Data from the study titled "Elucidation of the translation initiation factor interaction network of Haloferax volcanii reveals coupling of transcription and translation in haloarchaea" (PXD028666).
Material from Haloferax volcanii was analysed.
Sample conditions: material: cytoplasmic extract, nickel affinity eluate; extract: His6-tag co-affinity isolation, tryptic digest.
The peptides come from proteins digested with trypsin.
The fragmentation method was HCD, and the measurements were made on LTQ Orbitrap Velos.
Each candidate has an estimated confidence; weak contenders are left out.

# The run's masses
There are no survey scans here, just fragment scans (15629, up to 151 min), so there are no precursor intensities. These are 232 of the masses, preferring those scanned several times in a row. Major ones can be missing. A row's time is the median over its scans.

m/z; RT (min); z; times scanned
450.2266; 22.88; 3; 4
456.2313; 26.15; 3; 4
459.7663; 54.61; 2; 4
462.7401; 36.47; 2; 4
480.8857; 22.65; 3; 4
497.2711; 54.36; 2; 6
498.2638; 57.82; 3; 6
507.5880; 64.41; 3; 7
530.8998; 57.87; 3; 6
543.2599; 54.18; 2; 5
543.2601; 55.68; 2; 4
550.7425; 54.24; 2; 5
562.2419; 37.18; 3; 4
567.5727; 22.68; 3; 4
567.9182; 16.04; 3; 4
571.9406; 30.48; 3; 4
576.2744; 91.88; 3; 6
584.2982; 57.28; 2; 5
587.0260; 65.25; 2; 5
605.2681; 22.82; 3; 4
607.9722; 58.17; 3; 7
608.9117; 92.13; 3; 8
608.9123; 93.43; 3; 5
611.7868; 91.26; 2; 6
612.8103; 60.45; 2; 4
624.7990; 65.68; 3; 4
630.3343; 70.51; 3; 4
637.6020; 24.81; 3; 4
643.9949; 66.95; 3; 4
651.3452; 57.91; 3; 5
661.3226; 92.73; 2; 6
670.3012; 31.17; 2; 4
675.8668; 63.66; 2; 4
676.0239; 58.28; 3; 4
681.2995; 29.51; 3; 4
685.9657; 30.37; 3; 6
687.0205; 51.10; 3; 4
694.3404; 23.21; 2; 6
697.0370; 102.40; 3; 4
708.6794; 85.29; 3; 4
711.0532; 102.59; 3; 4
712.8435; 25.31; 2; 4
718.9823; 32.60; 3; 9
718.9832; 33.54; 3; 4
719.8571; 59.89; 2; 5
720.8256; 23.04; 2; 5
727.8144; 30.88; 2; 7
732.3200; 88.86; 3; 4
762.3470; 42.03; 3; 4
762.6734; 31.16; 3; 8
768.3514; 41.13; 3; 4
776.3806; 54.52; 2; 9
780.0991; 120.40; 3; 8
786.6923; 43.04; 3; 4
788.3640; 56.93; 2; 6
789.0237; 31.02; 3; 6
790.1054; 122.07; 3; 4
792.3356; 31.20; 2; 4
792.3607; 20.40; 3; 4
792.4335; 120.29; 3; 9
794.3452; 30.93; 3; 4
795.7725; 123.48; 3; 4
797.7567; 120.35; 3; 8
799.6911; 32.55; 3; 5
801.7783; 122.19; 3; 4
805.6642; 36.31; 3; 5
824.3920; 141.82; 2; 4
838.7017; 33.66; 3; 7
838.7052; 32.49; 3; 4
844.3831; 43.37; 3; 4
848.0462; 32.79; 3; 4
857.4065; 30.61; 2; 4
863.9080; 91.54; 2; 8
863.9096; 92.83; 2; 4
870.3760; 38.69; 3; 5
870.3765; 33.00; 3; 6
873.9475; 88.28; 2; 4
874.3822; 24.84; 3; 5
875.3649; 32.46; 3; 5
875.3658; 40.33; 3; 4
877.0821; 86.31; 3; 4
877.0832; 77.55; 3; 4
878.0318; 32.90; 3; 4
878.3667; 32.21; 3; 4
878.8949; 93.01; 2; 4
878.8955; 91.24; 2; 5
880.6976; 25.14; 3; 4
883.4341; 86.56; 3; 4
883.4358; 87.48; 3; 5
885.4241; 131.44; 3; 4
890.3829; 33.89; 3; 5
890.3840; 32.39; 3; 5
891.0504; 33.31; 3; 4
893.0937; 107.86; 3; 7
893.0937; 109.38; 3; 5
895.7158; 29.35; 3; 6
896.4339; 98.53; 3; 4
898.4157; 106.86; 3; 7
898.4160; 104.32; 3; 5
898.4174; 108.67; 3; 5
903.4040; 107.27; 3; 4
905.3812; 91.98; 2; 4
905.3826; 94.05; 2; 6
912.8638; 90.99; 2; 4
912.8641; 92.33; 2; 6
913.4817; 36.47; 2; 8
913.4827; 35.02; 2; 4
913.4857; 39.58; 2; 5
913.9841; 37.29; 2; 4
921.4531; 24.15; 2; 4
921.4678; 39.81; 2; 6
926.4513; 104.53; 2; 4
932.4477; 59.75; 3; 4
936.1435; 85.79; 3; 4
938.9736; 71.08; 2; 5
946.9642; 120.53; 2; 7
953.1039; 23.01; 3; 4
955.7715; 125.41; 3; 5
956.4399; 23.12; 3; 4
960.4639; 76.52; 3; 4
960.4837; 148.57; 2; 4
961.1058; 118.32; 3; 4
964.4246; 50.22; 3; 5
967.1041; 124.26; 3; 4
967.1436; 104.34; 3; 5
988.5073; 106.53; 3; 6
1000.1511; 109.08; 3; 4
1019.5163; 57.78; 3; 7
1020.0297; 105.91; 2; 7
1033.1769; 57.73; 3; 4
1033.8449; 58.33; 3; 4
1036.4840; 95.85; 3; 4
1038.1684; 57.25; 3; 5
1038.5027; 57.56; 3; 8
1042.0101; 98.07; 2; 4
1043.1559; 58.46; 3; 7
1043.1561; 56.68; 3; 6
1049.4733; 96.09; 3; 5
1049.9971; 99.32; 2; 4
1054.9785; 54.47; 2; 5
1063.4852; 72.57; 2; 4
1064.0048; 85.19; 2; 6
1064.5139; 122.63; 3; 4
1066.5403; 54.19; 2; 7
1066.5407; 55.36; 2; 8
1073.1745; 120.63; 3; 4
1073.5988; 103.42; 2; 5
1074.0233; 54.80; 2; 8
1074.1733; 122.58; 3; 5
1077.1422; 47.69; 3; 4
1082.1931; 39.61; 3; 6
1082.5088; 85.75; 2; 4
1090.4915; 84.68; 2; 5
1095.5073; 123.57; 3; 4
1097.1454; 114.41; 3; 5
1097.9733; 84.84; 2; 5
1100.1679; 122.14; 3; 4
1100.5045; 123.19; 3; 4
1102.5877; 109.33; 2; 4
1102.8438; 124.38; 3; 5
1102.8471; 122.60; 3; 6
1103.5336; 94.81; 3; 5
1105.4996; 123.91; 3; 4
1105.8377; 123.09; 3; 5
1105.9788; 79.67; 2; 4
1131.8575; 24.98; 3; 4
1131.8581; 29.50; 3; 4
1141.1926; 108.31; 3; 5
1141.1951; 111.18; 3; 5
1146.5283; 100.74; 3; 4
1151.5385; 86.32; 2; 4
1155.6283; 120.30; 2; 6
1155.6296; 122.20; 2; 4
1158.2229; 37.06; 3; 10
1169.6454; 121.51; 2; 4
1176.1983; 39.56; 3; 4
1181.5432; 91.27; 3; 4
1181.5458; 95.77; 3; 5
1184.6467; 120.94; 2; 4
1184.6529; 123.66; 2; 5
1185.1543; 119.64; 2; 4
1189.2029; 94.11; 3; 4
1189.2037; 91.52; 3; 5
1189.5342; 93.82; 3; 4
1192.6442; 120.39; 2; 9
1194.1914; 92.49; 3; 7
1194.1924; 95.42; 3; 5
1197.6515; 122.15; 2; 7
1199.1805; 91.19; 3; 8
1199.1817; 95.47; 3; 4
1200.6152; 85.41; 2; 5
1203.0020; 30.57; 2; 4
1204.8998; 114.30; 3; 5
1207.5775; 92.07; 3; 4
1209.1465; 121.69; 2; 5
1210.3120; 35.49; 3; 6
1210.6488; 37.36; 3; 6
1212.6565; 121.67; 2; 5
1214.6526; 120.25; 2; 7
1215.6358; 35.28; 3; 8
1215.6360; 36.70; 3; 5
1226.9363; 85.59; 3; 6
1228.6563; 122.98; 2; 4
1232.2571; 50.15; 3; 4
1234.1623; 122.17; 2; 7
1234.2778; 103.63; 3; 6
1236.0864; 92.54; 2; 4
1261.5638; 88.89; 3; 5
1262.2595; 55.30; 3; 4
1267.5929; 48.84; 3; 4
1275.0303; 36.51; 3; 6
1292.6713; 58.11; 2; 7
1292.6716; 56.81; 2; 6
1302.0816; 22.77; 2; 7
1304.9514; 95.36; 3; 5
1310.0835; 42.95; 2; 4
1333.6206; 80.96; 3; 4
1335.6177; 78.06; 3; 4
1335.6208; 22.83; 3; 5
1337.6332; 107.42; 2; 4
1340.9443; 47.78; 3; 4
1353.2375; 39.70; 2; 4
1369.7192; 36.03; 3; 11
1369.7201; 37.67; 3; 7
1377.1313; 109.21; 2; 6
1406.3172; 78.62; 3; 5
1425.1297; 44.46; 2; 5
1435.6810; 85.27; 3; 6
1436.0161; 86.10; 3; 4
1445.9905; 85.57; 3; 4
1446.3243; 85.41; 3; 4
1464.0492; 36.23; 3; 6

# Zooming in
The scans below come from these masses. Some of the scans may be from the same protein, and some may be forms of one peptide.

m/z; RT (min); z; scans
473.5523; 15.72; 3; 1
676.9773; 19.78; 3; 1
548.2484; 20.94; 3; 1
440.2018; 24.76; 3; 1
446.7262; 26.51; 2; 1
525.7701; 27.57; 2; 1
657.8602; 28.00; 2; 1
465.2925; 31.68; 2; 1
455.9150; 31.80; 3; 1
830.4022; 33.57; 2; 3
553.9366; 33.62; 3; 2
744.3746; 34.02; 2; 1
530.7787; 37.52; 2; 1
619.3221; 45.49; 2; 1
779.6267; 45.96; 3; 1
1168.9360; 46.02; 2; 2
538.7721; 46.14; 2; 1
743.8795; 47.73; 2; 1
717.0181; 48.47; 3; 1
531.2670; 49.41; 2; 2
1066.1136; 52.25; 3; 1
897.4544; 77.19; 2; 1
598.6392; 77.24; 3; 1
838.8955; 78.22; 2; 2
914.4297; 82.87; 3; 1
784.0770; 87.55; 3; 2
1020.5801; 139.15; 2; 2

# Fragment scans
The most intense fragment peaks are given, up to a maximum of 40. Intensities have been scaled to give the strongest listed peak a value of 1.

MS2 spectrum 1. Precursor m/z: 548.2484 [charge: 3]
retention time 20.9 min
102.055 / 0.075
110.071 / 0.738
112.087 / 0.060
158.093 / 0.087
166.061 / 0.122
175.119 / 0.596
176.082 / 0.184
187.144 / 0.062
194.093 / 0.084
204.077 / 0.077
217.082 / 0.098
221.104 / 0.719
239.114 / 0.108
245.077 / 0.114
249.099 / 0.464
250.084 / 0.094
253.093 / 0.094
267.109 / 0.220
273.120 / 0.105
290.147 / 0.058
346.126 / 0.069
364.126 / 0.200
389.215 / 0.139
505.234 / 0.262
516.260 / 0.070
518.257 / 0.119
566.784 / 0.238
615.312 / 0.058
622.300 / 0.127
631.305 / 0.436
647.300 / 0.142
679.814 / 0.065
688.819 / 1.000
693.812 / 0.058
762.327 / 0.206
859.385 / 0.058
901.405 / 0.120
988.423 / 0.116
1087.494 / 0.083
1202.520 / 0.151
Assigned peaks: 102.055 a1, 110.071 immonium H, 112.087 immonium R-NH3, 158.093 y1-NH3, 175.119 y1, 217.082 int DE-CO, 239.114 a2, 245.077 int DE, 249.099 b2-H2O, 253.093 int HD, 267.109 b2, 273.120 y2-NH3, 290.147 y2, 346.126 int DET, 364.126 b3-H2O, 389.215 y3, 505.234 y12+++, 516.260 y8++, 518.257 y4, 566.784 y9++, 622.300 y10-H2O++, 631.305 y10++, 647.300 y5, 679.814 y11-H2O++, 688.819 y11++, 762.327 y6, 901.405 y7-NH3
Peptide call: EHDETLRDEEVDR
Probability: 99%

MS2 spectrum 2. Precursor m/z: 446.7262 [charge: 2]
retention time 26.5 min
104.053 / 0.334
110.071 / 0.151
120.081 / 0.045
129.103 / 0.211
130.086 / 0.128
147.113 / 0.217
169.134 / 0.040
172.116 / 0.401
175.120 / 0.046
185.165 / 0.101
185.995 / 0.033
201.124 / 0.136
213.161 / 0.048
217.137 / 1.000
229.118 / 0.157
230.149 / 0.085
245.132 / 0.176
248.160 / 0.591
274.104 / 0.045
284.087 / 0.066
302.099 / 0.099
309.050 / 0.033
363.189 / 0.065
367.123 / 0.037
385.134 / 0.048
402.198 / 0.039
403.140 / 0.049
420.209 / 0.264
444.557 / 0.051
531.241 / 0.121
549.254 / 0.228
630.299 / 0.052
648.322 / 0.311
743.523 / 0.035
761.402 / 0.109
Assigned peaks: 104.053 immonium M, 129.103 y1-H2O, 130.086 y1-NH3, 147.113 y1, 185.165 int LV-CO, 201.124 int VE-CO, 213.161 int LV, 217.137 a2, 229.118 int VE, 230.149 y2-H2O, 245.132 b2, 248.160 y2, 274.104 int GDT, 284.087 int EGD-H2O, 302.099 int EGD, 363.189 y3, 402.198 y4-H2O, 420.209 y4, 531.241 y5-H2O, 549.254 y5, 648.322 y6, 761.402 y7
Peptide call: MLVEGDTK
Probability: 99%

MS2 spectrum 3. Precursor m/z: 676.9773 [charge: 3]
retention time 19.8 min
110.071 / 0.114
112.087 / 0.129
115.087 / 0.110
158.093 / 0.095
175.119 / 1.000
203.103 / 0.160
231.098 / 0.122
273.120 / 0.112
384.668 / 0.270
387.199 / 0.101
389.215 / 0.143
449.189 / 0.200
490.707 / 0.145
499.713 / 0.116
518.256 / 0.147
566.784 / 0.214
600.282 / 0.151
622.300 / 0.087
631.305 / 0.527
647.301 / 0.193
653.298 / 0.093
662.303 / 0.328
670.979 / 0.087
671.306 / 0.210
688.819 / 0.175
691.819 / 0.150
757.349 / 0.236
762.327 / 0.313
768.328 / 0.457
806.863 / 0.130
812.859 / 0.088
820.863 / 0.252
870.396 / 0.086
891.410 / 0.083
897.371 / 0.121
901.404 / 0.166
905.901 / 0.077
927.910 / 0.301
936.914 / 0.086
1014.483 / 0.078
Against scan 1, this peptide measures about 386.19 Da heavier. Shared peaks include scan 1's y1, y3, y4, y5, y6, y9++, y10++ and y11++. Shifted by that mass: that scan's b2 to 653.298 (b5 here).
Assigned peaks: 110.071 immonium H, 112.087 immonium R-NH3, 158.093 y1-NH3, 175.119 y1, 203.103 a2, 231.098 b2, 273.120 y2-NH3, 384.668 b6++, 387.199 b3, 389.215 y3, 449.189 b7++, 490.707 b8-H2O++, 499.713 b8++, 518.256 y4, 566.784 y9++, 600.282 y14+++, 622.300 y10-H2O++, 631.305 y10++, 647.301 y5, 653.298 b5, 670.979 prec-H2O+++, 671.306 prec-NH3+++, 688.819 y11++, 691.819 b11++, 757.349 y12++, 762.327 y6, 768.328 b6, 812.859 y13-H2O++, 820.863 b13++, 870.396 b14++, 891.410 y14-NH3++, 897.371 b7, 901.404 y7-NH3, 927.910 b15++, 1014.483 y8-NH3
Peptide call: TEREHDETLRDEEVDR
Probability: 99%

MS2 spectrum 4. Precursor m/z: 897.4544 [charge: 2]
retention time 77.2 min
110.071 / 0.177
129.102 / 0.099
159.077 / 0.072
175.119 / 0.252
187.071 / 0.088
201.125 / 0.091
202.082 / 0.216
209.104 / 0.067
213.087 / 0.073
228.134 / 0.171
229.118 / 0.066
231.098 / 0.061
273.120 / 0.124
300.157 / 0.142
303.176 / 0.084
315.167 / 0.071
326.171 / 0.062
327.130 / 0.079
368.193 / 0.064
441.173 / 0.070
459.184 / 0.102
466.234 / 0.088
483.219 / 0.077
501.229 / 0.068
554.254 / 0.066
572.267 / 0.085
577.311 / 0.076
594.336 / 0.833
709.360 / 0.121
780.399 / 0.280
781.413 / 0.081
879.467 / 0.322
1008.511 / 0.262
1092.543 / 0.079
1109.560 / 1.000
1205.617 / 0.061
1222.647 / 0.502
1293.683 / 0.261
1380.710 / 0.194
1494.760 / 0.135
Assigned peaks: 159.077 a2, 175.119 y1, 187.071 b2, 201.125 int DI-CO, 202.082 int NS, 213.087 int TE-H2O, 228.134 int IN, 229.118 int DI, 231.098 int TE, 273.120 int NSA, 300.157 b3, 303.176 y2, 315.167 int INS, 466.234 y3, 483.219 b5-H2O, 501.229 b5, 554.254 b6-H2O, 572.267 b6, 577.311 y4-NH3, 594.336 y4, 709.360 y5, 780.399 y6, 879.467 y7, 1008.511 y8, 1092.543 y9-NH3, 1109.560 y9, 1205.617 y10-NH3, 1222.647 y10, 1293.683 y11, 1380.710 y12, 1494.760 y13
Peptide call: ADINSAITEVADKYQR
Probability: 99%

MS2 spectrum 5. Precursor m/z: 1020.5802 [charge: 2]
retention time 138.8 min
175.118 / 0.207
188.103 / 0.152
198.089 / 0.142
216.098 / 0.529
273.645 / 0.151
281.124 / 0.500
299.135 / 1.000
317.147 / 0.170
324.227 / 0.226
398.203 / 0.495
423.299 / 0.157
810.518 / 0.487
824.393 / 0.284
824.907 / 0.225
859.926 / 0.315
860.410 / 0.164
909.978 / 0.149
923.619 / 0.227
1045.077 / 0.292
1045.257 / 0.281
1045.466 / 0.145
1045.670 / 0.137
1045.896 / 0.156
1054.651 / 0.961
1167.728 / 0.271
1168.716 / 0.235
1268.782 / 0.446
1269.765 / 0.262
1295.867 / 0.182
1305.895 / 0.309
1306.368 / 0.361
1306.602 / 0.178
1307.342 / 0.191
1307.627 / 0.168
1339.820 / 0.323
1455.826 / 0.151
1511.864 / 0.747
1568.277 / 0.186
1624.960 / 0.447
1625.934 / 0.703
Assigned peaks: 175.118 y1, 188.103 a2, 198.089 b2-H2O, 216.098 b2, 299.135 b3-H2O, 317.147 b3, 324.227 int LPL, 398.203 b4-H2O, 423.299 int PLLV, 810.518 y8, 923.619 y9, 1054.651 y10, 1167.728 y11, 1268.782 y12, 1339.820 y13, 1511.864 y15, 1624.960 y16
Peptide call: NTTVLGDATIMLPLLVAAAR
Probability: 99%

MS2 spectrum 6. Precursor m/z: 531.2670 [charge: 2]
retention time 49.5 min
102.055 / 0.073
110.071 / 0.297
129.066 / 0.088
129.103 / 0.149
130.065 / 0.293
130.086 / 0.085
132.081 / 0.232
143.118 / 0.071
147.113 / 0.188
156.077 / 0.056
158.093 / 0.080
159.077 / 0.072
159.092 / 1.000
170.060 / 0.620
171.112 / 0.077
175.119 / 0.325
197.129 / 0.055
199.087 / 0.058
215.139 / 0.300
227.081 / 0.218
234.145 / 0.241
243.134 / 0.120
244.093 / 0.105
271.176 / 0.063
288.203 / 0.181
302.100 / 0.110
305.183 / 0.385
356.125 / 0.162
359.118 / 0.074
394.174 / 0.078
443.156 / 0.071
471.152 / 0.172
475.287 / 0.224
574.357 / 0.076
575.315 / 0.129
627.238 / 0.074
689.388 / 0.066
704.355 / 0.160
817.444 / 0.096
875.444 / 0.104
Assigned peaks: 102.055 immonium E, 129.103 y1-H2O, 130.086 y1-NH3, 147.113 y1, 159.092 immonium W, 234.145 y2, 302.100 int GED, 305.183 y3, 475.287 y5, 574.357 y6, 689.388 y7, 875.444 y9
Peptide call: WGEDVGIASK
Probability: 99%

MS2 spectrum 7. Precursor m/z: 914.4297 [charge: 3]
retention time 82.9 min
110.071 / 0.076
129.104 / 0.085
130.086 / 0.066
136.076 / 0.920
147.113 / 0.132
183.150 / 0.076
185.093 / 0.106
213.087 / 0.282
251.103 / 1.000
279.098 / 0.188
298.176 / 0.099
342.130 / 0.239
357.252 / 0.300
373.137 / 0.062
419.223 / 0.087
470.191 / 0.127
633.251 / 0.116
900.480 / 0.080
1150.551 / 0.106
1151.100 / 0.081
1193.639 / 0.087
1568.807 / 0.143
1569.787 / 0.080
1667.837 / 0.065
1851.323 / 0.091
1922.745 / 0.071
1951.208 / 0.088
Assigned peaks: 110.071 immonium H, 129.104 y1-H2O, 130.086 y1-NH3, 136.076 immonium Y, 147.113 y1, 185.093 int PD-CO, 213.087 int PD, 251.103 a2, 279.098 b2, 342.130 int PDE, 357.252 y3, 373.137 int DEQ, 470.191 int PDEQ, 633.251 int PDEQY, 900.480 y8, 1150.551 y19++, 1193.639 y10, 1568.807 y13
Peptide call: DYYPDEQYVEFVHRPESETPLK
Probability: 90%

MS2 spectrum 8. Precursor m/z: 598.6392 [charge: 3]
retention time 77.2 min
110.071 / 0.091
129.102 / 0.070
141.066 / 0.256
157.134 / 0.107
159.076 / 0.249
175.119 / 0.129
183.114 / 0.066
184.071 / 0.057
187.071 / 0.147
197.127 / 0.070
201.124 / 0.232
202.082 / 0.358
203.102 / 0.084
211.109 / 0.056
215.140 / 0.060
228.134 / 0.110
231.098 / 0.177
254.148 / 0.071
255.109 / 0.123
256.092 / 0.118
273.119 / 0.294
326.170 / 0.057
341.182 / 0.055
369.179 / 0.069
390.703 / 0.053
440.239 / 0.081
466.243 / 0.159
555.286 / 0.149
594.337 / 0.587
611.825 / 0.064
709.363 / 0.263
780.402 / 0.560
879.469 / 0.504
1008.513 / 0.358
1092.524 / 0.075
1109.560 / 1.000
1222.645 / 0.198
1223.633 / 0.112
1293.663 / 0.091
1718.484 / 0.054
Same neutral mass as scan 4, at another charge and at about the same time. Recurring here: that scan's y3, y4, y5, y6, y7, y8, y9 and y10.
Assigned peaks: 159.076 a2, 175.119 y1, 184.071 int NS-H2O, 187.071 b2, 197.127 int IT-H2O, 202.082 int NS, 203.102 int TE-CO, 215.140 int IT, 228.134 int IN, 231.098 int TE, 255.109 int NSA-H2O, 273.119 int NSA, 390.703 y6++, 440.239 y7++, 466.243 y3, 555.286 y9++, 594.337 y4, 611.825 y10++, 709.363 y5, 780.402 y6, 879.469 y7, 1008.513 y8, 1092.524 y9-NH3, 1109.560 y9, 1222.645 y10
Peptide call: ADINSAITEVADKYQR
Probability: 99%

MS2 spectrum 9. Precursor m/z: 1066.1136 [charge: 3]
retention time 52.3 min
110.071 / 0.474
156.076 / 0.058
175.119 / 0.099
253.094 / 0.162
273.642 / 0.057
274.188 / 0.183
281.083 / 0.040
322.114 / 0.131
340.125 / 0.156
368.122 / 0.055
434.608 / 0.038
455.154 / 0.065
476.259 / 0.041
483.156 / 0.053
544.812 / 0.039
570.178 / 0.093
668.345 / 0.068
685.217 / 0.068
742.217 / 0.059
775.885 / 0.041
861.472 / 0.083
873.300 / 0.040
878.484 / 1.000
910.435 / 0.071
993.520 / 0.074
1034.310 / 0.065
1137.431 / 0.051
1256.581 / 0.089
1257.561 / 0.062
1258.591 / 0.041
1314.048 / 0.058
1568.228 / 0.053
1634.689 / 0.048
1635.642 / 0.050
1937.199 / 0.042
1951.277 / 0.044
Assigned peaks: 110.071 immonium H, 175.119 y1, 253.094 int DH, 274.188 y2, 322.114 b3-H2O, 340.125 b3, 368.122 int DHD, 455.154 b4, 476.259 int PLGHA, 570.178 b5, 668.345 y6, 685.217 b6, 742.217 b7, 861.472 y8-NH3, 878.484 y8, 910.435 y15++, 993.520 y9, 1256.581 y21++
Peptide call: SDHDDDGYEMPDREEFQHDPLGHAEVR
Probability: 90%

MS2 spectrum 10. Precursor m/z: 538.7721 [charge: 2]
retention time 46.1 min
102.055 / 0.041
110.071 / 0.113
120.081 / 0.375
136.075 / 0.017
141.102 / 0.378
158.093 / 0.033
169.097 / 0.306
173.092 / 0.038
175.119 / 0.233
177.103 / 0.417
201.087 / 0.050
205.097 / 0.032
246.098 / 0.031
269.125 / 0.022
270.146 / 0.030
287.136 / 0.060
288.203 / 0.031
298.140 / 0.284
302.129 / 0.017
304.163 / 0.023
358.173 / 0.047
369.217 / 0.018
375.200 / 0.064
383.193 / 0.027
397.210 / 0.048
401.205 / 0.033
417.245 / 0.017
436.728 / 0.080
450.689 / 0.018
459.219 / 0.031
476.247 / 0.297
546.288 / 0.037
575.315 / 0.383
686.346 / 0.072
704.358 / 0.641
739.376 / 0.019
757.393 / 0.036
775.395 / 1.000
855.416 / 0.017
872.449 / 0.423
Assigned peaks: 102.055 immonium E, 120.081 immonium F, 141.102 int PA-CO, 158.093 y1-NH3, 169.097 int PA, 173.092 int TA, 175.119 y1, 177.103 a2, 201.087 int AE, 205.097 b2, 287.136 y2-NH3, 298.140 int PAE, 304.163 y2, 358.173 y3-NH3, 375.200 y3, 397.210 int PAEV, 401.205 int AEVT, 436.728 y8++, 459.219 y4-NH3, 476.247 y4, 575.315 y5, 686.346 y6-H2O, 704.358 y6, 775.395 y7, 855.416 y8-NH3, 872.449 y8
Peptide call: GFPAEVTAER
Probability: 99%

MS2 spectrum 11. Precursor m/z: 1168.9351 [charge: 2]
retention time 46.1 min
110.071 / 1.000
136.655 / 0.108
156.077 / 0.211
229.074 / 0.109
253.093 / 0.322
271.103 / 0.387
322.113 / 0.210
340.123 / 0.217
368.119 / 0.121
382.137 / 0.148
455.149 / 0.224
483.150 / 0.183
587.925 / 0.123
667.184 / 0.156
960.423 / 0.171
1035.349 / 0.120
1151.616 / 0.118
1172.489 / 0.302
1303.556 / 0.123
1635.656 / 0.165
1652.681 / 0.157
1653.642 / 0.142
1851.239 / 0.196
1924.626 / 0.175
Assigned peaks: 110.071 immonium H, 253.093 y2-H2O, 271.103 y2, 322.113 b3-H2O, 340.123 b3, 368.119 int DHD, 382.137 y3-NH3, 455.149 b4, 667.184 b6-H2O, 960.423 y7, 1172.489 y9, 1303.556 y10, 1635.656 y13-NH3, 1652.681 y13
Peptide call: SDHDDDGYEMPDREEFQHD
Probability: 90%

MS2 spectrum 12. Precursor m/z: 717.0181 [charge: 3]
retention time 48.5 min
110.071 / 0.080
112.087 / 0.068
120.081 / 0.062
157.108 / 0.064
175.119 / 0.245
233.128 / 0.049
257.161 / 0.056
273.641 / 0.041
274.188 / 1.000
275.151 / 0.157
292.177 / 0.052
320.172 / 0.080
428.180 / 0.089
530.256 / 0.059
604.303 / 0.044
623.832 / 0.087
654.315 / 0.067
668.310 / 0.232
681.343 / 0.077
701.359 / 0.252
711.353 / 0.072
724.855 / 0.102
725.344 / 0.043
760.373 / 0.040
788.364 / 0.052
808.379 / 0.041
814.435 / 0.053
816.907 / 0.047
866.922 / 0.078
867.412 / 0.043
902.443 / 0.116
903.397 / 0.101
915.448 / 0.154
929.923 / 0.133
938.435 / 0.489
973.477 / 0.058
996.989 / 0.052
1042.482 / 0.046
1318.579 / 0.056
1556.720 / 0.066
Assigned peaks: 112.087 immonium R-NH3, 120.081 immonium F, 157.108 y1-H2O, 175.119 y1, 257.161 y2-NH3, 274.188 y2, 292.177 a2, 320.172 b2, 428.180 int PSQD, 530.256 b9++, 604.303 y5, 623.832 y10++, 668.310 b11++, 681.343 y11++, 701.359 y6, 711.353 prec-NH3+++, 724.855 b12++, 760.373 a7, 788.364 b7, 808.379 b14-NH3++, 814.435 y7, 816.907 b14++, 866.922 y15++, 903.397 b8, 915.448 y16++, 929.923 b16-NH3++, 938.435 b16++, 996.989 y17++, 1042.482 b9-NH3, 1318.579 b11-NH3
Peptide call: RYPGGQEDRFEIPSQDVR
Probability: 99%

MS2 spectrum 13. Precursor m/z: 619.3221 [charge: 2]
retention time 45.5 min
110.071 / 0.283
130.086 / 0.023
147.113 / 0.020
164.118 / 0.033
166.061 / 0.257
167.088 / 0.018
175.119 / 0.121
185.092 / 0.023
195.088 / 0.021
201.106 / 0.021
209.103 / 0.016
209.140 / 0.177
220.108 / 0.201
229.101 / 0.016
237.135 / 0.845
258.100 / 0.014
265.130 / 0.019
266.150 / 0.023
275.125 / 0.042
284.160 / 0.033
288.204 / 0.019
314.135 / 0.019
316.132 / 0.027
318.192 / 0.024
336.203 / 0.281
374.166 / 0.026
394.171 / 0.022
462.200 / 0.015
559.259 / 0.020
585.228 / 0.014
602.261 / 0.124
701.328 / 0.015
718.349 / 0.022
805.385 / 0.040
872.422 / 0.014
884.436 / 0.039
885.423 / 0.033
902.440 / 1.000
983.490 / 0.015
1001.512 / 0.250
Assigned peaks: 110.071 immonium H, 175.119 y1, 185.092 int PS, 201.106 int PM-CO, 209.140 a2, 229.101 int PM, 237.135 b2, 266.150 int VPS-H2O, 284.160 int VPS, 316.132 int PMS, 318.192 b3-H2O, 336.203 b3, 374.166 y3-NH3, 602.261 y5-NH3, 701.328 y6-NH3, 718.349 y6, 805.385 y7, 884.436 y8-H2O, 902.440 y8, 983.490 y9-H2O, 1001.512 y9
Peptide call: VHVPSVPMSER
Probability: 99%

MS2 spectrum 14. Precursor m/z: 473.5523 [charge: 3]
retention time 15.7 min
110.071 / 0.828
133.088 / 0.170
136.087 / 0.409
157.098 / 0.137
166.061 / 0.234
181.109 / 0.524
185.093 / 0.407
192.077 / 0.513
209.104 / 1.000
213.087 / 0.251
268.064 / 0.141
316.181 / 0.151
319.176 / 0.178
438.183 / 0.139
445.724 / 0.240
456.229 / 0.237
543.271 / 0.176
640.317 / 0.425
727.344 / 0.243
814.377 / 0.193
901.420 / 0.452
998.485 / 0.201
Assigned peaks: 110.071 immonium H, 157.098 int PS-CO, 181.109 a2, 185.093 int PS, 209.104 b2, 213.087 int PD, 319.176 y3, 456.229 y4, 543.271 y5, 640.317 y6, 727.344 y7, 814.377 y8, 901.420 y9, 998.485 y10
Peptide call: AHPDPSSSPSHGSR
Probability: 99%

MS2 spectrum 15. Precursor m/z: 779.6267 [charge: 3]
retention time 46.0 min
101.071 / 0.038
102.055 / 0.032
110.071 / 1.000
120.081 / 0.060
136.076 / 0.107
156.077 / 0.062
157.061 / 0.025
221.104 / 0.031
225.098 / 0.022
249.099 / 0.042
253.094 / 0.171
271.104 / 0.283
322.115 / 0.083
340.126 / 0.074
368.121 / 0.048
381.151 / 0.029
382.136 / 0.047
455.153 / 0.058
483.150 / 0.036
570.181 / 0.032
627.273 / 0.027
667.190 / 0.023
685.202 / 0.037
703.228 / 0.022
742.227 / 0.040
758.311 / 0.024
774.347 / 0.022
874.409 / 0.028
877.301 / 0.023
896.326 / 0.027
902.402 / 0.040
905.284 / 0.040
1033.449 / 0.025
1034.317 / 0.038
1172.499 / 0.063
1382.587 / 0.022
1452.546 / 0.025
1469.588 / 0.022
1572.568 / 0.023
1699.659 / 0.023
The same neutral mass as scan 11, at another charge and at about the same time. The peaks in common include that scan's b3, b4, y2 and y9.
Assigned peaks: 101.071 immonium Q, 102.055 immonium E, 110.071 immonium H, 120.081 immonium F, 136.076 immonium Y, 253.094 y2-H2O, 271.104 y2, 322.115 b3-H2O, 340.126 b3, 368.121 int DHD, 381.151 y3-H2O, 382.136 y3-NH3, 455.153 b4, 483.150 int DHDD, 570.181 b5, 627.273 int PDREE, 667.190 b6-H2O, 685.202 b6, 742.227 b7, 774.347 int PDREEF, 877.301 a8, 896.326 b15++, 905.284 b8, 1172.499 y9
Peptide call: SDHDDDGYEMPDREEFQHD
Probability: 99%

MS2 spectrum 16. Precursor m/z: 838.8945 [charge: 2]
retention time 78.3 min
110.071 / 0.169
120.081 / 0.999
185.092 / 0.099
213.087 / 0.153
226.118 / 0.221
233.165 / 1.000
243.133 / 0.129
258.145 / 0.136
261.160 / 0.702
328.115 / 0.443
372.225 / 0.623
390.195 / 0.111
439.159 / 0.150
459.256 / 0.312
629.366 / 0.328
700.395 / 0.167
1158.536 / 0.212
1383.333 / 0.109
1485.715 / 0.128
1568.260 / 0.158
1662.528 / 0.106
Assigned peaks: 120.081 immonium F, 185.092 int SP, 213.087 int PD, 226.118 int PQ, 233.165 a2, 243.133 int LE, 258.145 y2-NH3, 261.160 b2, 328.115 int PDD, 372.225 y3, 390.195 b3, 459.256 y4, 629.366 y6, 700.395 y7, 1158.536 y11
Peptide call: FLEEPDDMAGLSPQK
Probability: 99%

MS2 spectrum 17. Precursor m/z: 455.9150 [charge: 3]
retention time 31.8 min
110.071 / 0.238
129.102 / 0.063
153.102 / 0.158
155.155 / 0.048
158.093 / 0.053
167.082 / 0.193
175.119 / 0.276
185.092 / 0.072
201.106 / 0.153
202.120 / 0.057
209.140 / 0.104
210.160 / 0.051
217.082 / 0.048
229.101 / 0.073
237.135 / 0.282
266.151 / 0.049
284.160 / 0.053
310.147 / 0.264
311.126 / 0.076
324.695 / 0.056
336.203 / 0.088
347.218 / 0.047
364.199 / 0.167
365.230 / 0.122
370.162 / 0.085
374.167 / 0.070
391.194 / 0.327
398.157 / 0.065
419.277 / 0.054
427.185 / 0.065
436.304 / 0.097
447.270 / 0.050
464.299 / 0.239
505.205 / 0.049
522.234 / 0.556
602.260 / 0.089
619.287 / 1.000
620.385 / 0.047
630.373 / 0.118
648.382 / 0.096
Compared with scan 13, the neutral mass is about 128.09 Da heavier. Recurring here: scan 13's y1. Shifted by that mass: scan 13's b2 to 365.230 (b3 here), b3 to 464.299 (b4 here).
Assigned peaks: 110.071 immonium H, 158.093 y1-NH3, 167.082 int PS-H2O, 175.119 y1, 185.092 int PS, 201.106 int PM-CO, 209.140 int VH-CO, 210.160 b2-H2O, 217.082 int SE, 229.101 int PM, 237.135 int VH, 266.151 int VPS-H2O, 284.160 int VPS, 310.147 y5++, 324.695 b6++, 336.203 int VHV, 347.218 b3-H2O, 365.230 b3, 374.167 y3-NH3, 391.194 y3, 436.304 a4, 447.270 b4-NH3, 464.299 b4, 505.205 y4-NH3, 522.234 y4, 602.260 y5-NH3, 619.287 y5, 620.385 a6, 630.373 b6-H2O, 648.382 b6
Peptide call: KVHVPSVPMSER
Probability: 99%

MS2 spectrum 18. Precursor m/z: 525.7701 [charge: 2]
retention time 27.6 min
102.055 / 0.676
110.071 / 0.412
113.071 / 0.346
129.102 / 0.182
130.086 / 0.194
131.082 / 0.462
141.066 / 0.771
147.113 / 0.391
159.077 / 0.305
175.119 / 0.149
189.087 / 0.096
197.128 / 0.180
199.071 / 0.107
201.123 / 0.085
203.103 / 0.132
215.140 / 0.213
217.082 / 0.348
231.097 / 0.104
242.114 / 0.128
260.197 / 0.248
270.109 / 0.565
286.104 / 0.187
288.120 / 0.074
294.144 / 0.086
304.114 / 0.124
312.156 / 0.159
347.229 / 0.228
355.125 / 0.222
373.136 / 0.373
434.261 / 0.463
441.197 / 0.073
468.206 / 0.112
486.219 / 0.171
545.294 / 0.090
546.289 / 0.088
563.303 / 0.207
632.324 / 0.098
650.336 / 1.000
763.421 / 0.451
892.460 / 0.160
Assigned peaks: 102.055 immonium E, 129.102 y1-H2O, 130.086 y1-NH3, 131.082 a2, 141.066 b2-H2O, 147.113 y1, 159.077 b2, 189.087 int SE-CO, 199.071 int SE-H2O, 201.123 int LS, 203.103 int TE-CO, 217.082 int SE, 231.097 int TE, 260.197 y2, 270.109 b3-H2O, 286.104 int SES-H2O, 288.120 b3, 304.114 int SES, 347.229 y3, 434.261 y4, 545.294 y5-H2O, 563.303 y5, 632.324 y6-H2O, 650.336 y6, 763.421 y7, 892.460 y8
Peptide call: GTELSESSIK
Probability: 99%

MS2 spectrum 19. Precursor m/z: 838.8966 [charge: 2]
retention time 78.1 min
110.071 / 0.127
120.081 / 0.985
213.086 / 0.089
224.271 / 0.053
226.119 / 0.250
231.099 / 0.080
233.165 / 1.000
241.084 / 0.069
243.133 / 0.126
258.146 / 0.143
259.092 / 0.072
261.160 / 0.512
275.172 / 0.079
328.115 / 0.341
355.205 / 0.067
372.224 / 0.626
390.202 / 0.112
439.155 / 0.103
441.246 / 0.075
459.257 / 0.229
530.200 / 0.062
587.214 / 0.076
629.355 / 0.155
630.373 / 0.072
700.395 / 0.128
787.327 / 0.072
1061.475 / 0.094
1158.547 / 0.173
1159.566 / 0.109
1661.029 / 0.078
The same precursor as scan 16 and at about the same time. Recurring here: that scan's b2, b3, y3, y4, y7 and y11.
Assigned peaks: 120.081 immonium F, 213.086 int PD, 226.119 int PQ, 231.099 int EE-CO, 233.165 a2, 241.084 int EE-H2O, 243.133 int LE, 258.146 y2-NH3, 259.092 int EE, 261.160 b2, 275.172 y2, 328.115 int PDD, 372.224 y3, 390.202 b3, 441.246 y4-H2O, 459.257 y4, 587.214 int PDDMAG, 700.395 y7, 1158.547 y11
Peptide call: FLEEPDDMAGLSPQK
Probability: 99%

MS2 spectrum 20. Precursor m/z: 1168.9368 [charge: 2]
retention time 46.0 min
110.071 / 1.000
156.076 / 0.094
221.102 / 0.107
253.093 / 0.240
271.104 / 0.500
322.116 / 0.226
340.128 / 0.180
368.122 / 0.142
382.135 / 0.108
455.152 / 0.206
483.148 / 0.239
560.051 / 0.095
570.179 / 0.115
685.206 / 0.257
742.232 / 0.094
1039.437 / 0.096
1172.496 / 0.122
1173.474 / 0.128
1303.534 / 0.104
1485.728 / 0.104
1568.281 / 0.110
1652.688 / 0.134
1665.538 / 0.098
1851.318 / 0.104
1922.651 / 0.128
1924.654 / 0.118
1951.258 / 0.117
The same neutral mass as scan 15, in a different charge state and at about the same time. Shared peaks include that scan's b3, b4, b5, b6, b7, y2 and y9.
Assigned peaks: 110.071 immonium H, 253.093 y2-H2O, 271.104 y2, 322.116 b3-H2O, 340.128 b3, 368.122 int DHD, 382.135 y3-NH3, 455.152 b4, 483.148 int DHDD, 570.179 b5, 685.206 b6, 742.232 b7, 1172.496 y9, 1303.534 y10
Peptide call: SDHDDDGYEMPDREEFQHD
Probability: 90%

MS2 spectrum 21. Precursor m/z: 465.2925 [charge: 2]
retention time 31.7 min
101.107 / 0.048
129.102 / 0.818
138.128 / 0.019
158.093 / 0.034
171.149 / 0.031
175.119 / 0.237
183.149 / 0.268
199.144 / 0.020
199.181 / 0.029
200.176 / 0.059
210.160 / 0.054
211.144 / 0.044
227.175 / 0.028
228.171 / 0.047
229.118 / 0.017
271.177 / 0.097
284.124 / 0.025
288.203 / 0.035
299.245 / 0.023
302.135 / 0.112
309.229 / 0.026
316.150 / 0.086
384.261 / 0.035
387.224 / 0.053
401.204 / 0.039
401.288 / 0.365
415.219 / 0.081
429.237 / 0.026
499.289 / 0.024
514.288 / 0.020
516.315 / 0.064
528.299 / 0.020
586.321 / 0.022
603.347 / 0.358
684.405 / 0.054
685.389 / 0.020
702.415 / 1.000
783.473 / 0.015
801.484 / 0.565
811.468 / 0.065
Assigned peaks: 101.107 a1, 158.093 y1-NH3, 171.149 int VV-CO, 175.119 y1, 199.144 int VV, 199.181 int LI-CO, 200.176 a2, 210.160 b2-H2O, 211.144 b2-NH3, 227.175 int LI, 228.171 b2, 229.118 int DL, 271.177 y2-NH3, 284.124 int VSD-H2O, 288.203 y2, 299.245 a3, 302.135 int VSD, 309.229 b3-H2O, 316.150 int SDL, 384.261 y3-NH3, 401.204 int VVSD, 401.288 y3, 415.219 int VSDL, 429.237 int SDLI, 499.289 y4-NH3, 516.315 y4, 586.321 y5-NH3, 603.347 y5, 684.405 y6-H2O, 685.389 y6-NH3, 702.415 y6, 783.473 y7-H2O, 801.484 y7
Peptide call: KVVSDLIR
Probability: 99%

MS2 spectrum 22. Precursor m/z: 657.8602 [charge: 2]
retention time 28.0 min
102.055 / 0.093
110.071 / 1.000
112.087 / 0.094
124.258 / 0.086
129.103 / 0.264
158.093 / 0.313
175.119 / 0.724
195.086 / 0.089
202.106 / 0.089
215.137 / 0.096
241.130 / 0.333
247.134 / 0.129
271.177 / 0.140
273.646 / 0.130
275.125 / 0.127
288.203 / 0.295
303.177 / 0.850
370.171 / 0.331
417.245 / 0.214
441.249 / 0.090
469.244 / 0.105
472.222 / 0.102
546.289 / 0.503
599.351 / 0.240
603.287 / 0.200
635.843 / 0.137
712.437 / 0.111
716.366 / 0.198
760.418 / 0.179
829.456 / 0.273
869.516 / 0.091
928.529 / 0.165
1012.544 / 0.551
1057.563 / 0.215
Assigned peaks: 102.055 immonium E, 112.087 immonium R-NH3, 158.093 y1-NH3, 175.119 y1, 241.130 b2-NH3, 303.177 y3, 370.171 b3-NH3, 469.244 b4-NH3, 472.222 y5-NH3, 599.351 b5, 603.287 y6, 712.437 b6, 716.366 y7, 829.456 y8, 928.529 y9, 1012.544 b9, 1057.563 y10
Peptide call: TREVIINADAGR
Probability: 99%

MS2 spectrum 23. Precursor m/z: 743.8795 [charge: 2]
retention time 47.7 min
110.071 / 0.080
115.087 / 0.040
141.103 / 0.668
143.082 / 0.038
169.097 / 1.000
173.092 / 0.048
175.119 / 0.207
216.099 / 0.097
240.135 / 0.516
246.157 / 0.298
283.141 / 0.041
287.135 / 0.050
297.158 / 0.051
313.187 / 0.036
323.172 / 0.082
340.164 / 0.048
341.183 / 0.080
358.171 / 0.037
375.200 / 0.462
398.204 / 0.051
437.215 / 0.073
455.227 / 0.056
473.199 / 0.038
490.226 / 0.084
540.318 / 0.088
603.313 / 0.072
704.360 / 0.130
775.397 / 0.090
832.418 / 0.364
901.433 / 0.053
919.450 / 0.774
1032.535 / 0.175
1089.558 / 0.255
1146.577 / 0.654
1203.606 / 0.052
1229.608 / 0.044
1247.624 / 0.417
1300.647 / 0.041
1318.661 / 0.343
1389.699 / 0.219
Assigned peaks: 115.087 int AA-CO, 141.103 a2, 143.082 int AA, 169.097 b2, 173.092 int AT, 175.119 y1, 216.099 int TGG, 240.135 b3, 246.157 y2, 287.135 int ATGG, 313.187 a4, 323.172 b4-H2O, 341.183 b4, 358.171 y3-NH3, 375.200 y3, 398.204 b5, 437.215 b6-H2O, 455.227 b6, 473.199 y4-NH3, 490.226 y4, 603.313 y5, 704.360 y6, 775.397 y7, 832.418 y8, 901.433 y9-H2O, 919.450 y9, 1032.535 y10, 1089.558 y11, 1146.577 y12, 1229.608 y13-H2O, 1247.624 y13, 1300.647 y14-H2O, 1318.661 y14, 1389.699 y15
Peptide call: PAATGGLSGATLDEAR
Probability: 99%

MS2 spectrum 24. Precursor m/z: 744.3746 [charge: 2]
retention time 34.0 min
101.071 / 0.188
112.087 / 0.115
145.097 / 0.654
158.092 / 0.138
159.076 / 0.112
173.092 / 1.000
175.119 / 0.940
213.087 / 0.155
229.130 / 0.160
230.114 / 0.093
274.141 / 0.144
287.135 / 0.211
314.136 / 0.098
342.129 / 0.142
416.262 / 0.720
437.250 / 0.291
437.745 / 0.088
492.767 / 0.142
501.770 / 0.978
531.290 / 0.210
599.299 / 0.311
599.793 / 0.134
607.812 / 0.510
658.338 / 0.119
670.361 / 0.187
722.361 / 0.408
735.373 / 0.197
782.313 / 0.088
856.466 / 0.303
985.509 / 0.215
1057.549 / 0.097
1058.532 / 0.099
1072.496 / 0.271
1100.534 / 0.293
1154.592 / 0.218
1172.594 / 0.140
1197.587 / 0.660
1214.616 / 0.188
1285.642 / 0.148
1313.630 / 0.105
Assigned peaks: 112.087 immonium R-NH3, 145.097 a2, 158.092 y1-NH3, 173.092 b2, 175.119 y1, 213.087 int PD, 229.130 y2-NH3, 274.141 b3, 314.136 int TPD, 342.129 int PDE, 416.262 y4, 437.250 y8++, 492.767 y9-H2O++, 501.770 y9++, 531.290 y5, 599.299 y11-NH3++, 607.812 y11++, 658.338 y12++, 670.361 y6-NH3, 735.373 prec-H2O++, 856.466 y8-NH3, 985.509 y9-NH3, 1072.496 b10, 1100.534 y10-NH3, 1197.587 y11-NH3, 1214.616 y11, 1285.642 a13, 1313.630 b13
Peptide call: TATPDESVRDAVAR
Probability: 99%

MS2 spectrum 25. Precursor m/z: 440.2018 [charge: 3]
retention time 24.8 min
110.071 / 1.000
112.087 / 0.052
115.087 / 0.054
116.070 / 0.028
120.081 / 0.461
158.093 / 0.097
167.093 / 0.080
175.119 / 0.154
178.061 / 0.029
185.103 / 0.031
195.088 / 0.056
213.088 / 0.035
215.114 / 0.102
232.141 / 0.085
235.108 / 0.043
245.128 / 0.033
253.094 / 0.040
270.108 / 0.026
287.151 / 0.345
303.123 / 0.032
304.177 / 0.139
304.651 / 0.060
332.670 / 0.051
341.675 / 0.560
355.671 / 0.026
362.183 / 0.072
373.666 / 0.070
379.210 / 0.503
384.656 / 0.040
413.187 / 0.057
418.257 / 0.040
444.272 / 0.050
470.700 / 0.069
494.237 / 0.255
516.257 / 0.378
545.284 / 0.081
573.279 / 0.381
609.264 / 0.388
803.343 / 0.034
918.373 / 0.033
Assigned peaks: 110.071 immonium H, 112.087 immonium R-NH3, 120.081 immonium F, 158.093 y1-NH3, 167.093 int GH-CO, 175.119 y1, 195.088 int GH, 213.088 int PD, 215.114 y2-NH3, 232.141 y2, 253.094 int HD, 270.108 int PDG, 287.151 b2-NH3, 304.177 b2, 355.671 b6++, 362.183 y3-NH3, 373.666 y6++, 379.210 y3, 413.187 b7++, 470.700 b8++, 494.237 y4, 516.257 b4, 545.284 a5, 573.279 b5, 609.264 y5, 803.343 y7, 918.373 y8
Peptide call: FRPDGHDDFGR
Probability: 99%

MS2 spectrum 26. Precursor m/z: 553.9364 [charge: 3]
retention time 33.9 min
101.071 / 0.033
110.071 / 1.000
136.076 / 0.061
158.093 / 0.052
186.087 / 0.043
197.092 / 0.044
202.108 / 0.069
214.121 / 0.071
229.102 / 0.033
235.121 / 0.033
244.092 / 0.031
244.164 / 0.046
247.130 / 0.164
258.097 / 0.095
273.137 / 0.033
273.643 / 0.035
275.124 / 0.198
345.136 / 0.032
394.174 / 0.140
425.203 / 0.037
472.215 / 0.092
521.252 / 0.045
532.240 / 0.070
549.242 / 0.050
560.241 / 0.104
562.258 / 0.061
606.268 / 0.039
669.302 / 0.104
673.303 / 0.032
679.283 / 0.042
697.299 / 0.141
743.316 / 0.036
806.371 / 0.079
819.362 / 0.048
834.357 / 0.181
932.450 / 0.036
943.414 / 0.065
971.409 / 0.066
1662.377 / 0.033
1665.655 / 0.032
Assigned peaks: 101.071 immonium Q, 110.071 immonium H, 136.076 immonium Y, 197.092 b2-NH3, 214.121 b2, 425.203 y3, 562.258 y4, 673.303 y5-NH3, 819.362 y6, 932.450 y7
Peptide call: VNASQEVIEQHYDK
Probability: 90%

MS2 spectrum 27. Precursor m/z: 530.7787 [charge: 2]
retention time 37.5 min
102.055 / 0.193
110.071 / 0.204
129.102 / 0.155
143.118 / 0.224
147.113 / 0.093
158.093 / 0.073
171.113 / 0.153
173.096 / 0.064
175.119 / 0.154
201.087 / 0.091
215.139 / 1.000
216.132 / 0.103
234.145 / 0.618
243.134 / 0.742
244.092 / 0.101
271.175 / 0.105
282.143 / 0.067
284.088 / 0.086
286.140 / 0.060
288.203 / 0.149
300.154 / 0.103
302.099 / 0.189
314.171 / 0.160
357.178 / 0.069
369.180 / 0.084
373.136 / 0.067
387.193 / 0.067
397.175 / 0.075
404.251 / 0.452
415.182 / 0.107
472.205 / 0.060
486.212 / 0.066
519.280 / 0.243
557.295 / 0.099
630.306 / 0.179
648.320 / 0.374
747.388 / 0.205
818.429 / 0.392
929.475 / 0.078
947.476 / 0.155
Assigned peaks: 102.055 immonium E, 129.102 y1-H2O, 143.118 int AV-CO, 147.113 y1, 171.113 int AV, 201.087 int EA, 215.139 a2, 216.132 y2-H2O, 234.145 y2, 243.134 b2, 282.143 int EAV-H2O, 284.088 int EDG-H2O, 286.140 int DGL, 300.154 int EAV, 302.099 int EDG, 314.171 b3, 404.251 y4, 415.182 int AVED, 519.280 y5, 630.306 y6-H2O, 648.320 y6, 747.388 y7, 818.429 y8, 947.476 y9
Peptide call: IEAVEDGLSK
Probability: 99%

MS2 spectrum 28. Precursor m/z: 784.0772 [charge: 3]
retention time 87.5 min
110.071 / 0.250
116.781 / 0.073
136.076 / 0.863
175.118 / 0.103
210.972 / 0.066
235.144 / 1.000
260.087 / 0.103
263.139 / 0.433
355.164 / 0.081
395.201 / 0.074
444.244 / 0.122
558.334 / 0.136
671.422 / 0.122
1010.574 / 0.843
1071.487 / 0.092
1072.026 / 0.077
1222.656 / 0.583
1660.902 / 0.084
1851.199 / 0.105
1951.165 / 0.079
Assigned peaks: 110.071 immonium H, 136.076 immonium Y, 175.118 y1, 235.144 a2, 260.087 int N[Deamidated]GS, 263.139 b2, 558.334 y5, 671.422 y6, 1010.574 y9, 1222.656 y11
Peptide call: VYVN[Deamidated]GSLVGTHPDPNQLAAQIR
Probability: 90%

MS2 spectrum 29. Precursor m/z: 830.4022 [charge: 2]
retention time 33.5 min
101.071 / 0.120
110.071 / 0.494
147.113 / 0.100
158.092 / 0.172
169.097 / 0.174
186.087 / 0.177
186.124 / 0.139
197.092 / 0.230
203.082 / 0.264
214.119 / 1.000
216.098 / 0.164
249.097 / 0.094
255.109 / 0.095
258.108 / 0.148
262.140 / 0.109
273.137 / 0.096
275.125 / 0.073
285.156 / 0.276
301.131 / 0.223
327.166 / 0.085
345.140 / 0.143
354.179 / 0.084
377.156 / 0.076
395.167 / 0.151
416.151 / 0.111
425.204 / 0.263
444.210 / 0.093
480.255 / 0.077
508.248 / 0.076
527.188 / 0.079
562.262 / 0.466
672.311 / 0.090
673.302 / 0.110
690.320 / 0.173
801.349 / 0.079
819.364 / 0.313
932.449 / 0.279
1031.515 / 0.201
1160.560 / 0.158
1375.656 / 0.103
Same neutral mass as scan 26, in a different charge state and at about the same time. The peaks in common include scan 26's b2, y3, y4, y6 and y7.
Assigned peaks: 101.071 immonium Q, 110.071 immonium H, 147.113 y1, 158.092 int NA-CO, 186.087 int NA, 186.124 a2, 197.092 b2-NH3, 214.119 b2, 216.098 int SQ, 258.108 int QE, 262.140 y2, 273.137 int HY-CO, 285.156 b3, 301.131 int HY, 345.140 int SQE, 354.179 b4-H2O, 377.156 int EQH-H2O, 395.167 int EQH, 425.204 y3, 444.210 int SQEV, 508.248 int IEQH, 562.262 y4, 672.311 y5-H2O, 690.320 y5, 801.349 y6-H2O, 819.364 y6, 932.449 y7, 1031.515 y8, 1160.560 y9, 1375.656 y11
Peptide call: VNASQEVIEQHYDK
Probability: 99%

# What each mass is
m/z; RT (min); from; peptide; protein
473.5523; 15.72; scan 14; AHPDPSSSPSHGSR; Deoxyhypusine synthase (A0A8T5CR17)
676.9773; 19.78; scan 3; TEREHDETLRDEEVDR; Deoxyhypusine synthase (A0A8T5CR17)
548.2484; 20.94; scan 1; EHDETLRDEEVDR; Deoxyhypusine synthase (A0A8T5CR17)
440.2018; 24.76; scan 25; FRPDGHDDFGR; Tyrosine-type recombinase/integrase (A0A558G9V3)
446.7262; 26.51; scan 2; MLVEGDTK; CBS domain-containing protein (A0A558GDP7)
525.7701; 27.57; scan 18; GTELSESSIK; Tyrosine-type recombinase/integrase (A0A558G9V3)
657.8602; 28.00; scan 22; TREVIINADAGR; rpoB
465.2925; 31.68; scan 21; KVVSDLIR; Deoxyhypusine synthase (A0A8T5CR17)
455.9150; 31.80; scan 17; KVHVPSVPMSER; Tyrosine-type recombinase/integrase (A0A558G9V3)
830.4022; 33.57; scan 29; VNASQEVIEQHYDK; Tyrosine-type recombinase/integrase (A0A558G9V3)
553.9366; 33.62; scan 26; VNASQEVIEQHYDK; Tyrosine-type recombinase/integrase (A0A558G9V3)
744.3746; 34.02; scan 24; TATPDESVRDAVAR; CBS domain-containing protein (A0A558GDP7)
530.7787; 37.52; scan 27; IEAVEDGLSK; Tyrosine-type recombinase/integrase (A0A558G9V3)
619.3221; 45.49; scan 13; VHVPSVPMSER; Tyrosine-type recombinase/integrase (A0A558G9V3)
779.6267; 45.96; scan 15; SDHDDDGYEMPDREEFQHD; Deoxyhypusine synthase (A0A8T5CR17)
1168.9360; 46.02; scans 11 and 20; SDHDDDGYEMPDREEFQHD; Deoxyhypusine synthase (A0A8T5CR17)
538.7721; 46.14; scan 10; GFPAEVTAER; Tyrosine-type recombinase/integrase (A0A558G9V3)
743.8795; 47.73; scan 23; PAATGGLSGATLDEAR; Deoxyhypusine synthase (A0A8T5CR17)
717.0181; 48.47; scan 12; RYPGGQEDRFEIPSQDVR; rpoB
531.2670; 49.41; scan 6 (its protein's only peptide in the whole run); WGEDVGIASK; Transcriptional regulator (A0A6C0V3L3) (rests on one peptide)
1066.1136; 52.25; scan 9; SDHDDDGYEMPDREEFQHDPLGHAEVR; Deoxyhypusine synthase (A0A8T5CR17)
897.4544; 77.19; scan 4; ADINSAITEVADKYQR; CBS domain-containing protein (A0A558GDP7)
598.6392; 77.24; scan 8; ADINSAITEVADKYQR; CBS domain-containing protein (A0A558GDP7)
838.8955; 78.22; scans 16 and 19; FLEEPDDMAGLSPQK; rpoB
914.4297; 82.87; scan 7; DYYPDEQYVEFVHRPESETPLK; Tyrosine-type recombinase/integrase (A0A558G9V3)
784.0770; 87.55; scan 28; VYVN[Deamidated]GSLVGTHPDPNQLAAQIR; rpoB
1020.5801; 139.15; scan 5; NTTVLGDATIMLPLLVAAAR; Deoxyhypusine synthase (A0A8T5CR17)

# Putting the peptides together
- Scans 1, 3, 5, 9, 11, 14, 15, 20, 21 and 23: 8 peptides of Deoxyhypusine synthase (JK351_15705, A0A8T5CR17). These scans cover residues 2-28, 83-90, 121-134, 145-160, 310-325 and 336-355 of its 359 residues.
- Scans 2, 4, 8 and 24: 3 peptides of CBS domain-containing protein (FQA18_03875, A0A558GDP7). These scans cover residues 85-92, 212-225 and 282-297 of its 380 residues.
- Scans 7, 10, 13, 17, 18, 25, 26, 27 and 29: 8 peptides of Tyrosine-type recombinase/integrase (FQA18_11365, A0A558G9V3). These scans cover residues 21-30, 93-114, 167-188, 214-224 and 299-322 of its 343 residues.
- Scans 12, 16, 19, 22 and 28: 4 peptides of DNA-directed RNA polymerase subunit beta (rpoB, C5NSD2). These scans cover residues 10-31, 51-62, 252-269 and 307-321 of its 609 residues.